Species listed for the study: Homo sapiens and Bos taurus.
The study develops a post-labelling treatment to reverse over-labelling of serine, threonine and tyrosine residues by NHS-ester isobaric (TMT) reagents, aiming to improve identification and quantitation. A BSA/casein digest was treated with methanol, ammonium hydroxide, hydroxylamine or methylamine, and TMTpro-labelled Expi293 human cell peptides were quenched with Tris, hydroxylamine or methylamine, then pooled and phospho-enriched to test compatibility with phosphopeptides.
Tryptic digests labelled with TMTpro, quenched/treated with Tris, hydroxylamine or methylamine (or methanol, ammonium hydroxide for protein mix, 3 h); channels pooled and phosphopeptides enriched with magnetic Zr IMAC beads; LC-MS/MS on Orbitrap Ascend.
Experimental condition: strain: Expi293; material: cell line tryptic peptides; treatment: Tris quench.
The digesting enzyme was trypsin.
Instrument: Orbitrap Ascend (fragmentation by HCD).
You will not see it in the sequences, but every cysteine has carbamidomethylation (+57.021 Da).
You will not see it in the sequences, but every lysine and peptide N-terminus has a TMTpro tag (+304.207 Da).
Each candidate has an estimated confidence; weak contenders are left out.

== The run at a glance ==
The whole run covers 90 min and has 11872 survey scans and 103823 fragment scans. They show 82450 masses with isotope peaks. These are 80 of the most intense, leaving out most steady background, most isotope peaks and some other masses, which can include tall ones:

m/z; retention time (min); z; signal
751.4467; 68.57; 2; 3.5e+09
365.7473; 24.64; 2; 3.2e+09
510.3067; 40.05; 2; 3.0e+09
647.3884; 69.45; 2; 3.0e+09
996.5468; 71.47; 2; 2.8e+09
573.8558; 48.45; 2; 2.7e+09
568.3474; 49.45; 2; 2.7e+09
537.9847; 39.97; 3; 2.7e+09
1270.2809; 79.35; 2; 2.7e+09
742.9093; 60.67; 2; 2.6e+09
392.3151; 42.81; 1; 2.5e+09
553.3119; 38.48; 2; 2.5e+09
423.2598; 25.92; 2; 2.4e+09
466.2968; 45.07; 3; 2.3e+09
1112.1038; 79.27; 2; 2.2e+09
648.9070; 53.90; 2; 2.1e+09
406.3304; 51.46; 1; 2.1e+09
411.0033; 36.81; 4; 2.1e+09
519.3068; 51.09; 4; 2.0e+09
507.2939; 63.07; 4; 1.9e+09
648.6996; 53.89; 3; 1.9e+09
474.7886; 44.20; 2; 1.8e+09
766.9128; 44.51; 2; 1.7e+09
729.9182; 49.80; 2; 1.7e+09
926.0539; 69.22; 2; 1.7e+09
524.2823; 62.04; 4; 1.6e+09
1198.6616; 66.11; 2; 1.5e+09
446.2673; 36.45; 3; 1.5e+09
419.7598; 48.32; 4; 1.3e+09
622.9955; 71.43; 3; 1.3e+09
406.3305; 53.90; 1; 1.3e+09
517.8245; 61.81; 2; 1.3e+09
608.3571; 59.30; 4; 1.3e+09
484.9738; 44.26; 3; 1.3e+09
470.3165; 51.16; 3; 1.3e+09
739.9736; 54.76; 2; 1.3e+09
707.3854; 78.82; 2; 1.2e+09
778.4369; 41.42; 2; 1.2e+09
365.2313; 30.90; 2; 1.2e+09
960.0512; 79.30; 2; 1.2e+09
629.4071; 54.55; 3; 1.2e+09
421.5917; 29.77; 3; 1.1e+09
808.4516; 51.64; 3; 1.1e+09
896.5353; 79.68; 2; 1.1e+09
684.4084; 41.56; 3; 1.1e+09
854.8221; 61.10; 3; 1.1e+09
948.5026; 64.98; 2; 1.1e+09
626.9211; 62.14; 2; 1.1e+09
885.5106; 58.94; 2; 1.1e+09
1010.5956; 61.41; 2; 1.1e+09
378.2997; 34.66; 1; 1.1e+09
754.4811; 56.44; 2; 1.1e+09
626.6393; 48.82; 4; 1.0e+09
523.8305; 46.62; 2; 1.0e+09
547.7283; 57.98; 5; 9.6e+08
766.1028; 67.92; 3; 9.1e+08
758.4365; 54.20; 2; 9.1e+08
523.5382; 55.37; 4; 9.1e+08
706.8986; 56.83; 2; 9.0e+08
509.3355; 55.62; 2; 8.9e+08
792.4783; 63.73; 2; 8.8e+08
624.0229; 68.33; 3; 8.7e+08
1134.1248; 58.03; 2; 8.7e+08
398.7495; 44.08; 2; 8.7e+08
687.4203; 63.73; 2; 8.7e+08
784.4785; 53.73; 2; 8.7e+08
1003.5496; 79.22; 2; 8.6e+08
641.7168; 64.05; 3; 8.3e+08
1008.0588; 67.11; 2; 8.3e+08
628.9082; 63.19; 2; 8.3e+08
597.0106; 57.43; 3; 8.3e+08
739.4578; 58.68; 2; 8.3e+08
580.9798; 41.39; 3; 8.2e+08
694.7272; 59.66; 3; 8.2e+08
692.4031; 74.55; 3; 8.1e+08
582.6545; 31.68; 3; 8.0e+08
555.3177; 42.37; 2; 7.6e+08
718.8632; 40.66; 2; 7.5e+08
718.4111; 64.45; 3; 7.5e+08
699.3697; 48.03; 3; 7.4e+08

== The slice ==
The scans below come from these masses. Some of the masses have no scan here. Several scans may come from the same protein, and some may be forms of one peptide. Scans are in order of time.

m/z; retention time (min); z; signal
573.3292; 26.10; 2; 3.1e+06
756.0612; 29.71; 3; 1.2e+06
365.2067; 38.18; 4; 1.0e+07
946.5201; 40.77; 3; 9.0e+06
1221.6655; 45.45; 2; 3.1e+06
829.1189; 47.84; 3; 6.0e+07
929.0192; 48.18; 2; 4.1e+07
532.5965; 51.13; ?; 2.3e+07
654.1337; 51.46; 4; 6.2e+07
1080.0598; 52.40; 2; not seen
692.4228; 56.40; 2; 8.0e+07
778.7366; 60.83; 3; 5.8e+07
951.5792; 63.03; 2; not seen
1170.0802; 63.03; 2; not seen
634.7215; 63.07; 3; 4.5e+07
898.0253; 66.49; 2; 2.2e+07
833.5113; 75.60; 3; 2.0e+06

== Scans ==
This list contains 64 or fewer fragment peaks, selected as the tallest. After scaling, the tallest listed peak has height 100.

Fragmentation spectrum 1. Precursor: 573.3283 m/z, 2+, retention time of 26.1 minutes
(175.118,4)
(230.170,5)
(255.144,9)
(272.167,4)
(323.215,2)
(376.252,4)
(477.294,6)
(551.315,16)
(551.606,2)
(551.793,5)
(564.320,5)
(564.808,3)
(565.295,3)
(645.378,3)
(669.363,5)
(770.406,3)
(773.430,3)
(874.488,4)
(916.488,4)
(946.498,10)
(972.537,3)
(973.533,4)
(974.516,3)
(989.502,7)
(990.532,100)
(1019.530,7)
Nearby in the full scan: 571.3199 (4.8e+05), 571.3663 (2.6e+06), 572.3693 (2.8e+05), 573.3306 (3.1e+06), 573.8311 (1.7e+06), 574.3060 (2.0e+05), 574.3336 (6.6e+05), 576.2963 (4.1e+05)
Best candidate: ATPAQTPR - 0.99
From: DNA replication licensing factor MCM4 (MCM4, P33991)
Explained peaks: 175.118 is y(1); 255.144 is y(2)-NH3; 272.167 is y(2); 376.252 is b(1); 477.294 is b(2); 564.320 is p-H2O(2+); 564.808 is p-NH3(2+); 645.378 is b(4); 669.363 is y(6); 770.406 is y(7); 773.430 is b(5); 874.488 is b(6)

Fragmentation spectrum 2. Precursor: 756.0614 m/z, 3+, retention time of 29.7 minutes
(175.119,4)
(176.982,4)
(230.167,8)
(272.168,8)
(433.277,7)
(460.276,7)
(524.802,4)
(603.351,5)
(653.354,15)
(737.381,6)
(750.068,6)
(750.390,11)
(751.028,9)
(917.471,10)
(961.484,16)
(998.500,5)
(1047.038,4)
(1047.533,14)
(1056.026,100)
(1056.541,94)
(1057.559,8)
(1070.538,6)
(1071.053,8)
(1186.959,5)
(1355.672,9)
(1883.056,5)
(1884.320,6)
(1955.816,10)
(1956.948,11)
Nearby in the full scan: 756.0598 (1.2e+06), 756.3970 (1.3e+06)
Best candidate: QGINEDQEESQKPR - 0.90
From: tRNA methyltransferase 10 homolog A (TRMT10A, Q8TBZ6)
Explained peaks: 175.119 is y(1); 272.168 is y(2); 433.277 is b(1); 460.276 is y(5)(2+); 524.802 is y(6)(2+); 653.354 is y(8)(2+); 750.068 is p-H2O(3+); 750.390 is p-NH3(3+); 917.471 is y(13)(2+); 961.484 is b(6)

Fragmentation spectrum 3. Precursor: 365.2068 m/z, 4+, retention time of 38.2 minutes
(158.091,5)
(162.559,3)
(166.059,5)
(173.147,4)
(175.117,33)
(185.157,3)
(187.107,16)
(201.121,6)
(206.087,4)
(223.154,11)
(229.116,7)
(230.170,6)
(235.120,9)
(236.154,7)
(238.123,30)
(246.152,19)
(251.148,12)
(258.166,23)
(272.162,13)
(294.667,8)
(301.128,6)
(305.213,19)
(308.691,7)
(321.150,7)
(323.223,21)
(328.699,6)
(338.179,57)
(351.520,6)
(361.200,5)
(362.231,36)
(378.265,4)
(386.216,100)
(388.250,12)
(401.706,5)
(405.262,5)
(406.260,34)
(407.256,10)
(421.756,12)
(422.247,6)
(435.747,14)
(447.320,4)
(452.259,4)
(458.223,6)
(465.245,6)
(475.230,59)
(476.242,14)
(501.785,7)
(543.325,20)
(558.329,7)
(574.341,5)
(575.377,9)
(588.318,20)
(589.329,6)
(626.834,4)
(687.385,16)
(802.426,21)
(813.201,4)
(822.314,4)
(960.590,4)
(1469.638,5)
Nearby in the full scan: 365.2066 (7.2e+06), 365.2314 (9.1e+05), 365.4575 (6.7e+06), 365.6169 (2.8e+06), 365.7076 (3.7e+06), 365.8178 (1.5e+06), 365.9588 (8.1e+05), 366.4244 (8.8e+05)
Best candidate: THIDVIHYR - 0.99
From: DNA replication licensing factor MCM4 (MCM4, P33991)
Explained peaks: 158.091 is y(1)-NH3; 175.117 is y(1); 201.121 is ID-CO internal; 223.154 is HI-CO internal; 229.116 is ID internal; 238.123 is y(3)(2+); 251.148 is HI internal; 272.162 is b(2)(2+); 294.667 is y(4)(2+); 301.128 is HY internal; 305.213 is whole tag; 321.150 is y(2)-NH3; 328.699 is b(3)(2+); 338.179 is y(2); 351.520 is y(8)(3+); 378.265 is a(1); 386.216 is b(4)(2+); 401.706 is y(6)(2+); 406.260 is b(1); 435.747 is b(5)(2+); 475.230 is y(3); 543.325 is b(2); 588.318 is y(4); 687.385 is y(5); 802.426 is y(6)

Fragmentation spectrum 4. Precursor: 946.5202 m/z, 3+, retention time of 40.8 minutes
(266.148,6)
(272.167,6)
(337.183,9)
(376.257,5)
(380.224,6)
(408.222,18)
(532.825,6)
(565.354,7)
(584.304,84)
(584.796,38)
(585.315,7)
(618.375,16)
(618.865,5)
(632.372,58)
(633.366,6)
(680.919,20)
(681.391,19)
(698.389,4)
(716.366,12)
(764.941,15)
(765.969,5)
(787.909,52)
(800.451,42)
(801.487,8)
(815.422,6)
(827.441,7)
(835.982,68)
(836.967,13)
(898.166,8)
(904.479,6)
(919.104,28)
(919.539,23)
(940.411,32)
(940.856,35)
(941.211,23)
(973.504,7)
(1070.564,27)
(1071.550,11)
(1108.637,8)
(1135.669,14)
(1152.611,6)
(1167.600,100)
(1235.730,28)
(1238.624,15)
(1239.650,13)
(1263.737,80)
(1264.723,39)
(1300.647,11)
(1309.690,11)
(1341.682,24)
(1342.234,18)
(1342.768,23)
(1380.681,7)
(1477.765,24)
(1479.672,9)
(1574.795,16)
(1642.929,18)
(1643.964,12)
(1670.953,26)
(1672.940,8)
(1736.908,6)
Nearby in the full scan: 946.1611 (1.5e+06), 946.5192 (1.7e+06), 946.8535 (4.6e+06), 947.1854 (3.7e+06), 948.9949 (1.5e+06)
Best candidate: AAPRPAPVAQPPAAAPPSAVGSSAAAPR - 0.90
From: Coiled-coil-helix-coiled-coil-helix domain-containing protein 2 (CHCHD2, Q9Y6H1) (or a close relative)
Explained peaks: 266.148 is PAP internal; 272.167 is y(2); 337.183 is PPAA internal; 408.222 is y(9)(2+); 532.825 is b(8)(2+); 584.304 is y(13)(2+); 632.372 is b(10)(2+); 716.366 is y(8); 764.941 is b(13)(2+); 787.909 is y(18)(2+); 800.451 is b(14)(2+); 815.422 is y(9); 835.982 is b(15)(2+); 940.856 is p-NH3(3+); 973.504 is y(11); 1070.564 is y(12); 1135.669 is b(9); 1167.600 is y(13); 1238.624 is y(14); 1239.650 is b(25)-NH3(2+); 1263.737 is b(10); 1309.690 is y(15); 1342.768 is b(11)-H2O; 1477.765 is y(17); 1574.795 is y(18); 1670.953 is b(15)

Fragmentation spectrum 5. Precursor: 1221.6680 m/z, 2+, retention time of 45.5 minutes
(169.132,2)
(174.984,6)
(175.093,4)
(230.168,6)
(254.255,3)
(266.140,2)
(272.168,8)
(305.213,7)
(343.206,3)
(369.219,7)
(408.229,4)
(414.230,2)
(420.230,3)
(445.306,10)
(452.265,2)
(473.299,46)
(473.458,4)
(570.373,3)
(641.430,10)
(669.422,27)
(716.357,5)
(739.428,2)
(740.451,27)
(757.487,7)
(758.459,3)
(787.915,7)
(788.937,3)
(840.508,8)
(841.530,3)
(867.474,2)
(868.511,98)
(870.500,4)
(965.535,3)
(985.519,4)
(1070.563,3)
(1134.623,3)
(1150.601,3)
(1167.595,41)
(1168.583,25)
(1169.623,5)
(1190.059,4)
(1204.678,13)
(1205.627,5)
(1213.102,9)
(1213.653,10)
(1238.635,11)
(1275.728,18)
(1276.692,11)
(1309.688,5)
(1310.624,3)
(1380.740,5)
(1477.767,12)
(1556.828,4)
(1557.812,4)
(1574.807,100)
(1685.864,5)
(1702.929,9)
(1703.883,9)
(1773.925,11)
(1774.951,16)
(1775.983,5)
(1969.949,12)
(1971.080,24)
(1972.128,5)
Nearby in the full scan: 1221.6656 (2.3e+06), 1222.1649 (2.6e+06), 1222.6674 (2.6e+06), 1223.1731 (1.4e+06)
Relative to scan 4, the neutral mass is about 395.22 Da lighter. Recurring here: scan 4's y(8), y(12), y(13), y(14), y(15), y(17), y(18) and y(18)(2+). Shifted by that mass: scan 4's b(9) to 740.451 (b(5) here), b(10) to 868.511 (b(6) here), b(15) to 1275.728 (b(11) here).
Best candidate: PAPVAQPPAAAPPSAVGSSAAAPR - 0.99
From: Coiled-coil-helix-coiled-coil-helix domain-containing protein 2 (CHCHD2, Q9Y6H1) (or a close relative)
Explained peaks: 272.168 is y(2); 305.213 is whole tag; 343.206 is y(3); 445.306 is a(2); 473.299 is b(2); 669.422 is b(4); 716.357 is y(8); 740.451 is b(5); 787.915 is y(18)(2+); 868.511 is b(6); 985.519 is y(22)(2+); 1070.563 is y(12); 1150.601 is y(13)-NH3; 1167.595 is y(13); 1204.678 is b(10); 1238.635 is y(14); 1275.728 is b(11); 1309.688 is y(15); 1380.740 is y(16); 1477.767 is y(17); 1556.828 is y(18)-H2O; 1557.812 is y(18)-NH3; 1574.807 is y(18); 1685.864 is y(19)-NH3; 1773.925 is y(20)

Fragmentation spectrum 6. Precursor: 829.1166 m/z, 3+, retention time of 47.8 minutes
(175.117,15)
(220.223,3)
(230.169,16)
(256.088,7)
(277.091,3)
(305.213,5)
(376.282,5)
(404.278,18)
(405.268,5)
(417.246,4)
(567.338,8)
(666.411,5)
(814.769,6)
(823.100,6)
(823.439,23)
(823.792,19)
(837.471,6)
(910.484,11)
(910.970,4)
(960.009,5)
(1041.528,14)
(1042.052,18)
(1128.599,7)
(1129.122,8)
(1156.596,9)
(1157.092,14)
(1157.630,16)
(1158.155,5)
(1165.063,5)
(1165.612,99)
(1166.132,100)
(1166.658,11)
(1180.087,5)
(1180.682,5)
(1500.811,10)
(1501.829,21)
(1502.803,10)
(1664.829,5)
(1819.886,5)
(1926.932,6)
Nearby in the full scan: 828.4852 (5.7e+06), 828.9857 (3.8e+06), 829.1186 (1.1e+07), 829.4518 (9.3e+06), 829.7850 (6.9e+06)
Best candidate: VYVGNLGNNGNKTELER - 0.90
From: Serine/arginine-rich splicing factor 3 (SRSF3, P84103)
Explained peaks: 175.117 is y(1); 305.213 is whole tag; 376.282 is a(1); 404.278 is b(1); 417.246 is y(3); 567.338 is b(2); 666.411 is b(3); 823.100 is p-H2O(3+); 823.439 is p-NH3(3+); 837.471 is b(5); 910.484 is y(14)(2+); 960.009 is y(15)(2+); 1041.528 is y(16)(2+)

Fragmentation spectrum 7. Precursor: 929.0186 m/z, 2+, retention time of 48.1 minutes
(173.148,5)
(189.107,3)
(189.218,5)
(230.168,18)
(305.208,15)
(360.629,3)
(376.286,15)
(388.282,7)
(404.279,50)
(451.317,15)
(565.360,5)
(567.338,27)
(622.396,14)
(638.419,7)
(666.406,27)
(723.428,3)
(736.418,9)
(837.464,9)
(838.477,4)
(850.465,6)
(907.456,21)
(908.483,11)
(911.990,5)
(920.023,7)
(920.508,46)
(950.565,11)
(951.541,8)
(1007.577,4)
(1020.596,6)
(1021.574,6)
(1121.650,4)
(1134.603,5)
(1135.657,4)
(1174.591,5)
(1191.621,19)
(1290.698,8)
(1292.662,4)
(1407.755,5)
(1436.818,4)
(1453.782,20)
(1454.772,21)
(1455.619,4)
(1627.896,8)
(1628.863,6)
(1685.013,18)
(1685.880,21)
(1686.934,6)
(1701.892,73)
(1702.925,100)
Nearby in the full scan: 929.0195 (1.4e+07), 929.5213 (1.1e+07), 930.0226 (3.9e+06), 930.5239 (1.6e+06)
Against scan 6, this peptide measures about 628.31 Da lighter. The peaks in common include scan 6's b(1), b(2), b(3) and b(5).
Best candidate: VYVGNLGNNGNK - 0.99
From: Serine/arginine-rich splicing factor 3 (SRSF3, P84103)
Explained peaks: 376.286 is a(1); 404.279 is b(1); 451.317 is y(1); 565.360 is y(2); 567.338 is b(2); 622.396 is y(3); 638.419 is a(3); 666.406 is b(3); 723.428 is b(4); 736.418 is y(4); 837.464 is b(5); 850.465 is y(5); 920.023 is p-H2O(2+); 920.508 is p-NH3(2+); 950.565 is b(6); 1007.577 is b(7); 1020.596 is y(7); 1134.603 is y(8); 1174.591 is y(9)-NH3; 1191.621 is y(9); 1290.698 is y(10); 1292.662 is b(10); 1453.782 is y(11)

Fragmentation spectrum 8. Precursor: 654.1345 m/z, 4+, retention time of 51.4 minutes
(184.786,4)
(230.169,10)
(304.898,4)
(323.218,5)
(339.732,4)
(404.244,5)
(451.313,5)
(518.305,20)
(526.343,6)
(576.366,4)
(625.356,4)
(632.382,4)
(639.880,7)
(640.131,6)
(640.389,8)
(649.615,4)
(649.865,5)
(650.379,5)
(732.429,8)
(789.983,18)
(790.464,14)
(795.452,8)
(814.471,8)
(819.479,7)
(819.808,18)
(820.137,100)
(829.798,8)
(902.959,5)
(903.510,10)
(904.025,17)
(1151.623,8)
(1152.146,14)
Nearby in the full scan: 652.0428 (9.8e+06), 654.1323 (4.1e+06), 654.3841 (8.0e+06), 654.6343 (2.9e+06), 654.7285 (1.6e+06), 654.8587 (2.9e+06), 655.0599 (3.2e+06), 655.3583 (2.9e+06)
Best candidate: LSNKVEAIDVEEAKR - 0.90
From: DNA replication licensing factor MCM4 (MCM4, P33991)
Explained peaks: 339.732 is y(3)(2+); 518.305 is y(6)(2+); 526.343 is b(4)(2+); 640.389 is b(6)(2+); 789.983 is b(9)(2+); 790.464 is y(4)-NH3; 904.025 is b(11)(2+)

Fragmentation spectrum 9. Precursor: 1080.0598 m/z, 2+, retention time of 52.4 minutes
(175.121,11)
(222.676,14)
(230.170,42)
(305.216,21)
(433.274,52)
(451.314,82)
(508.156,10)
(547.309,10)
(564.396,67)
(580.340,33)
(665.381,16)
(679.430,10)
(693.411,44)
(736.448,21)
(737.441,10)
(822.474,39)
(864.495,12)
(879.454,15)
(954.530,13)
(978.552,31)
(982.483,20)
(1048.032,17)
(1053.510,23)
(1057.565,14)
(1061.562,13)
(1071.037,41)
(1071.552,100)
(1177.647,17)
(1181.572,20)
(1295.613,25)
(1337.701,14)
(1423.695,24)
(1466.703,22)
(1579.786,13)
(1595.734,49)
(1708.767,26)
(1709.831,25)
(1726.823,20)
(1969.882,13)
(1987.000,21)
Best candidate: QFLECAQNQGDIK - 0.99
From: Coiled-coil-helix-coiled-coil-helix domain-containing protein 2 (CHCHD2, Q9Y6H1) (or a close relative)
Explained peaks: 433.274 is b(1); 451.314 is y(1); 564.396 is y(2); 580.340 is b(2); 679.430 is y(3); 693.411 is b(3); 736.448 is y(4); 822.474 is b(4); 864.495 is y(5); 978.552 is y(6); 982.483 is b(5); 1053.510 is b(6); 1071.552 is p-NH3(2+); 1177.647 is y(8); 1181.572 is b(7); 1295.613 is b(8); 1337.701 is y(9); 1423.695 is b(9); 1466.703 is y(10); 1579.786 is y(11); 1595.734 is b(11); 1709.831 is y(12)-NH3

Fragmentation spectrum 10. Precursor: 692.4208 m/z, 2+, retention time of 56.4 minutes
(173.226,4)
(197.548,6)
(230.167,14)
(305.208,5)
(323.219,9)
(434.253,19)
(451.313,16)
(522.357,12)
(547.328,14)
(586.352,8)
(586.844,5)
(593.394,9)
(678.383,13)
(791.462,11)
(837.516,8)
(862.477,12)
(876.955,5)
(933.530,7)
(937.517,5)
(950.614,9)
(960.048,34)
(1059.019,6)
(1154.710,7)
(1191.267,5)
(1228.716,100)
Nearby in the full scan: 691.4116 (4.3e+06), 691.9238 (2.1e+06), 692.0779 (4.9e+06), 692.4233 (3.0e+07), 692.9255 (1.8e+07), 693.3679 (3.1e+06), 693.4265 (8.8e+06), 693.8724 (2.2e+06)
Best candidate: EIMLAAK - 0.99
From: Cytochrome c oxidase subunit 5B, mitochondrial (COX5B, P10606)
Explained peaks: 434.253 is b(1); 451.313 is y(1); 522.357 is y(2); 593.394 is y(3); 678.383 is b(3); 791.462 is b(4); 837.516 is y(5); 933.530 is b(6); 950.614 is y(6)

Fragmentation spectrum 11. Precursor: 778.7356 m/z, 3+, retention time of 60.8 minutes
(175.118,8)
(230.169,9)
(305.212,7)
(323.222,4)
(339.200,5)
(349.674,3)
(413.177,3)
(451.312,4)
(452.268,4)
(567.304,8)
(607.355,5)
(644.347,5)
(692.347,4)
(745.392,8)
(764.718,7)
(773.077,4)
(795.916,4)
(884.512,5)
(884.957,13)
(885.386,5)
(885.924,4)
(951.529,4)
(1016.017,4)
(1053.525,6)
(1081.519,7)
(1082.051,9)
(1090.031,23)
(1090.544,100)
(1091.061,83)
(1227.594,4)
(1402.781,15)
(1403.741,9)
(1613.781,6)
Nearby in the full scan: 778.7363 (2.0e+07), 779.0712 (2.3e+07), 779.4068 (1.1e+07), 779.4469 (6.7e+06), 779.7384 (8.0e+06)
Best candidate: not identified

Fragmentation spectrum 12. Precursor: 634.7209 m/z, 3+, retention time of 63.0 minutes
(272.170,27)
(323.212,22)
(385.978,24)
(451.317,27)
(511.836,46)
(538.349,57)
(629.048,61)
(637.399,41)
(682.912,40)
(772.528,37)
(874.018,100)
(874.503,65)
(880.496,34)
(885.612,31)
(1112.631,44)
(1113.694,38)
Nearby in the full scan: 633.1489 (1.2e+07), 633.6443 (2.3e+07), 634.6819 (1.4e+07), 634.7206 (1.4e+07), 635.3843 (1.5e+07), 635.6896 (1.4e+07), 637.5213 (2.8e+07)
Best candidate: LAILGIHNEVSK - 0.90
From: Alpha-actinin-1 (ACTN1, P12814)
Explained peaks: 451.317 is y(1); 511.836 is b(7)(2+); 538.349 is y(2); 629.048 is p-NH3(3+); 682.912 is b(10)(2+); 772.528 is b(5); 880.496 is y(5); 885.612 is b(6); 1112.631 is y(7)-H2O

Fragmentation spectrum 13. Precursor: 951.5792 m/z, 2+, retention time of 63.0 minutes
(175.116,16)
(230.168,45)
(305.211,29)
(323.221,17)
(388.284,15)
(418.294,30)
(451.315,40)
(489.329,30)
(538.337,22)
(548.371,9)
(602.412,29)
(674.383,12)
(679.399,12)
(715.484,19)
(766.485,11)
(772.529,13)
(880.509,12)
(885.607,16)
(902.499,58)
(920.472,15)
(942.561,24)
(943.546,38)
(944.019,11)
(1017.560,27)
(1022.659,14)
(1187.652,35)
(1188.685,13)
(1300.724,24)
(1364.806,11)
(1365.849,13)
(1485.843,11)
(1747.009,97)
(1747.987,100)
The same neutral mass as scan 12, at another charge and at about the same time. Shared peaks include scan 12's b(5), b(6), y(1), y(2) and y(5).
Best candidate: LAILGIHNEVSK - 0.99
From: Alpha-actinin-1 (ACTN1, P12814)
Explained peaks: 305.211 is whole tag; 418.294 is b(1); 451.315 is y(1); 489.329 is b(2); 538.337 is y(2); 602.412 is b(3); 674.383 is b(10)-NH3(2+); 715.484 is b(4); 772.529 is b(5); 880.509 is y(5); 885.607 is b(6); 942.561 is p-H2O(2+); 1017.560 is y(6); 1022.659 is b(7); 1187.652 is y(8); 1300.724 is y(9); 1364.806 is b(10)

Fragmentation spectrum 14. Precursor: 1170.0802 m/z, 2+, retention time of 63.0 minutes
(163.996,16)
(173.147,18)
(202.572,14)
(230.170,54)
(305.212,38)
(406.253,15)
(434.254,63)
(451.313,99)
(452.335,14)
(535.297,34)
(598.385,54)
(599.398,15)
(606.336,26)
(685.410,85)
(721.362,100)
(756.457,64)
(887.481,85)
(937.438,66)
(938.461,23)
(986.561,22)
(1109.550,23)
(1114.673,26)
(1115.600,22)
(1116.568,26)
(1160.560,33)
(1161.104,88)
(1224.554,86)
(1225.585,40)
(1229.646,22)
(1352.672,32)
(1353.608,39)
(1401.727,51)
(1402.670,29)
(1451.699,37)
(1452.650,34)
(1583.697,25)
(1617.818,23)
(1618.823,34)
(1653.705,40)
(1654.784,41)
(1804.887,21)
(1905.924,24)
Best candidate: ETADTDTADQVMASFK as its M+1 isotope - 0.85
From: Alpha-actinin-1 (ACTN1, P12814)
Explained peaks: 305.212 is whole tag; 406.253 is a(1); 434.254 is b(1); 451.313 is y(1); 535.297 is b(2); 598.385 is y(2); 606.336 is b(3); 685.410 is y(3); 721.362 is b(4); 756.457 is y(4); 887.481 is y(5); 937.438 is b(6); 986.561 is y(6); 1109.550 is b(8); 1160.560 is p-H2O(2+); 1224.554 is b(9); 1229.646 is y(8); 1401.727 is y(10); 1451.699 is b(11); 1617.818 is y(12); 1618.823 is y(12) iso1

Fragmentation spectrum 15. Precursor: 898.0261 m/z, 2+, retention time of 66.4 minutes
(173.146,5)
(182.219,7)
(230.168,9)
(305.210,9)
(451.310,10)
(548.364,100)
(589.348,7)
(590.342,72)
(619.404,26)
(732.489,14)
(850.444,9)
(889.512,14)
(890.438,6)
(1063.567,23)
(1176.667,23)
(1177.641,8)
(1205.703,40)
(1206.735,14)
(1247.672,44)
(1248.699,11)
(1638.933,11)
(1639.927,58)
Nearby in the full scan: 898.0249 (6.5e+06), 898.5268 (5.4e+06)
Best candidate: GLDPYNVLAPK - 0.90
From: Cytochrome c oxidase subunit 5B, mitochondrial (COX5B, P10606)
Explained peaks: 305.210 is whole tag; 451.310 is y(1); 548.364 is y(2); 590.342 is b(3); 619.404 is y(3); 732.489 is y(4); 850.444 is b(5); 889.512 is p-NH3(2+); 1063.567 is b(7); 1176.667 is b(8); 1205.703 is y(8); 1247.672 is b(9)

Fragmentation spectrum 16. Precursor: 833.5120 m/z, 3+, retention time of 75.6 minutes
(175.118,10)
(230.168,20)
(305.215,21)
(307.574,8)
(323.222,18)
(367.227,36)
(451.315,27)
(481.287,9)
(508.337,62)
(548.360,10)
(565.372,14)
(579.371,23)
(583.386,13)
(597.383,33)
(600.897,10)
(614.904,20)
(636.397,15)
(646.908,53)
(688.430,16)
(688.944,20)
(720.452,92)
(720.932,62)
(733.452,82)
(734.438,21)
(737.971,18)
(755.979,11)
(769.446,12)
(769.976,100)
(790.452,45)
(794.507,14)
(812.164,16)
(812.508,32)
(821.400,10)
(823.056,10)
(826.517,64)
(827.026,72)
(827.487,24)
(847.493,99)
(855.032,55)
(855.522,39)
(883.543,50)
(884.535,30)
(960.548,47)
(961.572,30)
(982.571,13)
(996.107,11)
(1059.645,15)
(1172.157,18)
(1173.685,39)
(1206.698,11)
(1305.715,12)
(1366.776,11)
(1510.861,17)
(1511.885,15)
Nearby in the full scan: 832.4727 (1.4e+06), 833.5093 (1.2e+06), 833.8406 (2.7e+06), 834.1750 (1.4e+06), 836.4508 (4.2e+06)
Best candidate: M(ox)KPLVVFVLGGPGAGK - 0.99
From: UMP-CMP kinase (CMPK1, P30085)
Explained peaks: 305.215 is whole tag; 367.227 is y(5)(2+); 451.315 is y(1); 508.337 is y(2); 579.371 is y(3); 597.383 is b(5)(2+); 636.397 is y(4); 646.908 is b(6)(2+); 720.452 is b(7)(2+); 733.452 is y(5); 769.976 is b(8)(2+); 826.517 is b(9)(2+); 827.026 is b(9)(2+) iso1; 847.493 is y(7); 855.032 is b(10)(2+); 883.543 is b(11)(2+); 884.535 is b(2); 996.107 is b(14)(2+); 1059.645 is y(9); 1206.698 is y(10)

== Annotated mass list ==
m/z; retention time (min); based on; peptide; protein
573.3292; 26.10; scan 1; ATPAQTPR; MCM4
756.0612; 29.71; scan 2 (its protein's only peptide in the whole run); QGINEDQEESQKPR; TRMT10A (rests on one peptide)
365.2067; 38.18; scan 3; THIDVIHYR; MCM4
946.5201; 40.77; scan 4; AAPRPAPVAQPPAAAPPSAVGSSAAAPR; CHCHD2 (or a close relative)
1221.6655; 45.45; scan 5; PAPVAQPPAAAPPSAVGSSAAAPR; CHCHD2 (or a close relative)
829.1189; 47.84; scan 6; VYVGNLGNNGNKTELER; SRSF3
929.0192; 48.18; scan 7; VYVGNLGNNGNK; SRSF3
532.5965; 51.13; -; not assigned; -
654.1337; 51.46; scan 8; LSNKVEAIDVEEAKR; MCM4
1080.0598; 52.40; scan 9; QFLECAQNQGDIK; CHCHD2 (or a close relative)
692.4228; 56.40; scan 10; EIMLAAK; COX5B
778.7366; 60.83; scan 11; not assigned; -
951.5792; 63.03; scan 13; LAILGIHNEVSK; ACTN1
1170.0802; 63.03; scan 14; ETADTDTADQVMASFK as its M+1 isotope; ACTN1
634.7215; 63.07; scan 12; LAILGIHNEVSK; ACTN1
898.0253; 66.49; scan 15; GLDPYNVLAPK; COX5B
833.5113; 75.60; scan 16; M(ox)KPLVVFVLGGPGAGK; CMPK1

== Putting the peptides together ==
- Scans 1, 3 and 8: 3 peptides of DNA replication licensing factor MCM4 (MCM4, P33991). These scans cover residues 18-25, 414-422 and 749-763 of its 863 residues.
- Scans 4, 5 and 9: 3 peptides of Coiled-coil-helix-coiled-coil-helix domain-containing protein 2 (CHCHD2, Q9Y6H1). These scans cover residues 24-51 and 120-132 of its 151 residues. Each could also come from a close relative.
- Scans 6 and 7: 2 peptides of Serine/arginine-rich splicing factor 3 (SRSF3, P84103). These scans cover residues 12-28 of its 164 residues.
- Scans 10 and 15: 2 peptides of Cytochrome c oxidase subunit 5B, mitochondrial (COX5B, P10606). These scans cover residues 50-56 and 58-68 of its 129 residues.
- Scans 12, 13 and 14: 2 peptides of Alpha-actinin-1 (ACTN1, P12814). These scans cover residues 566-577 and 819-834 of its 892 residues.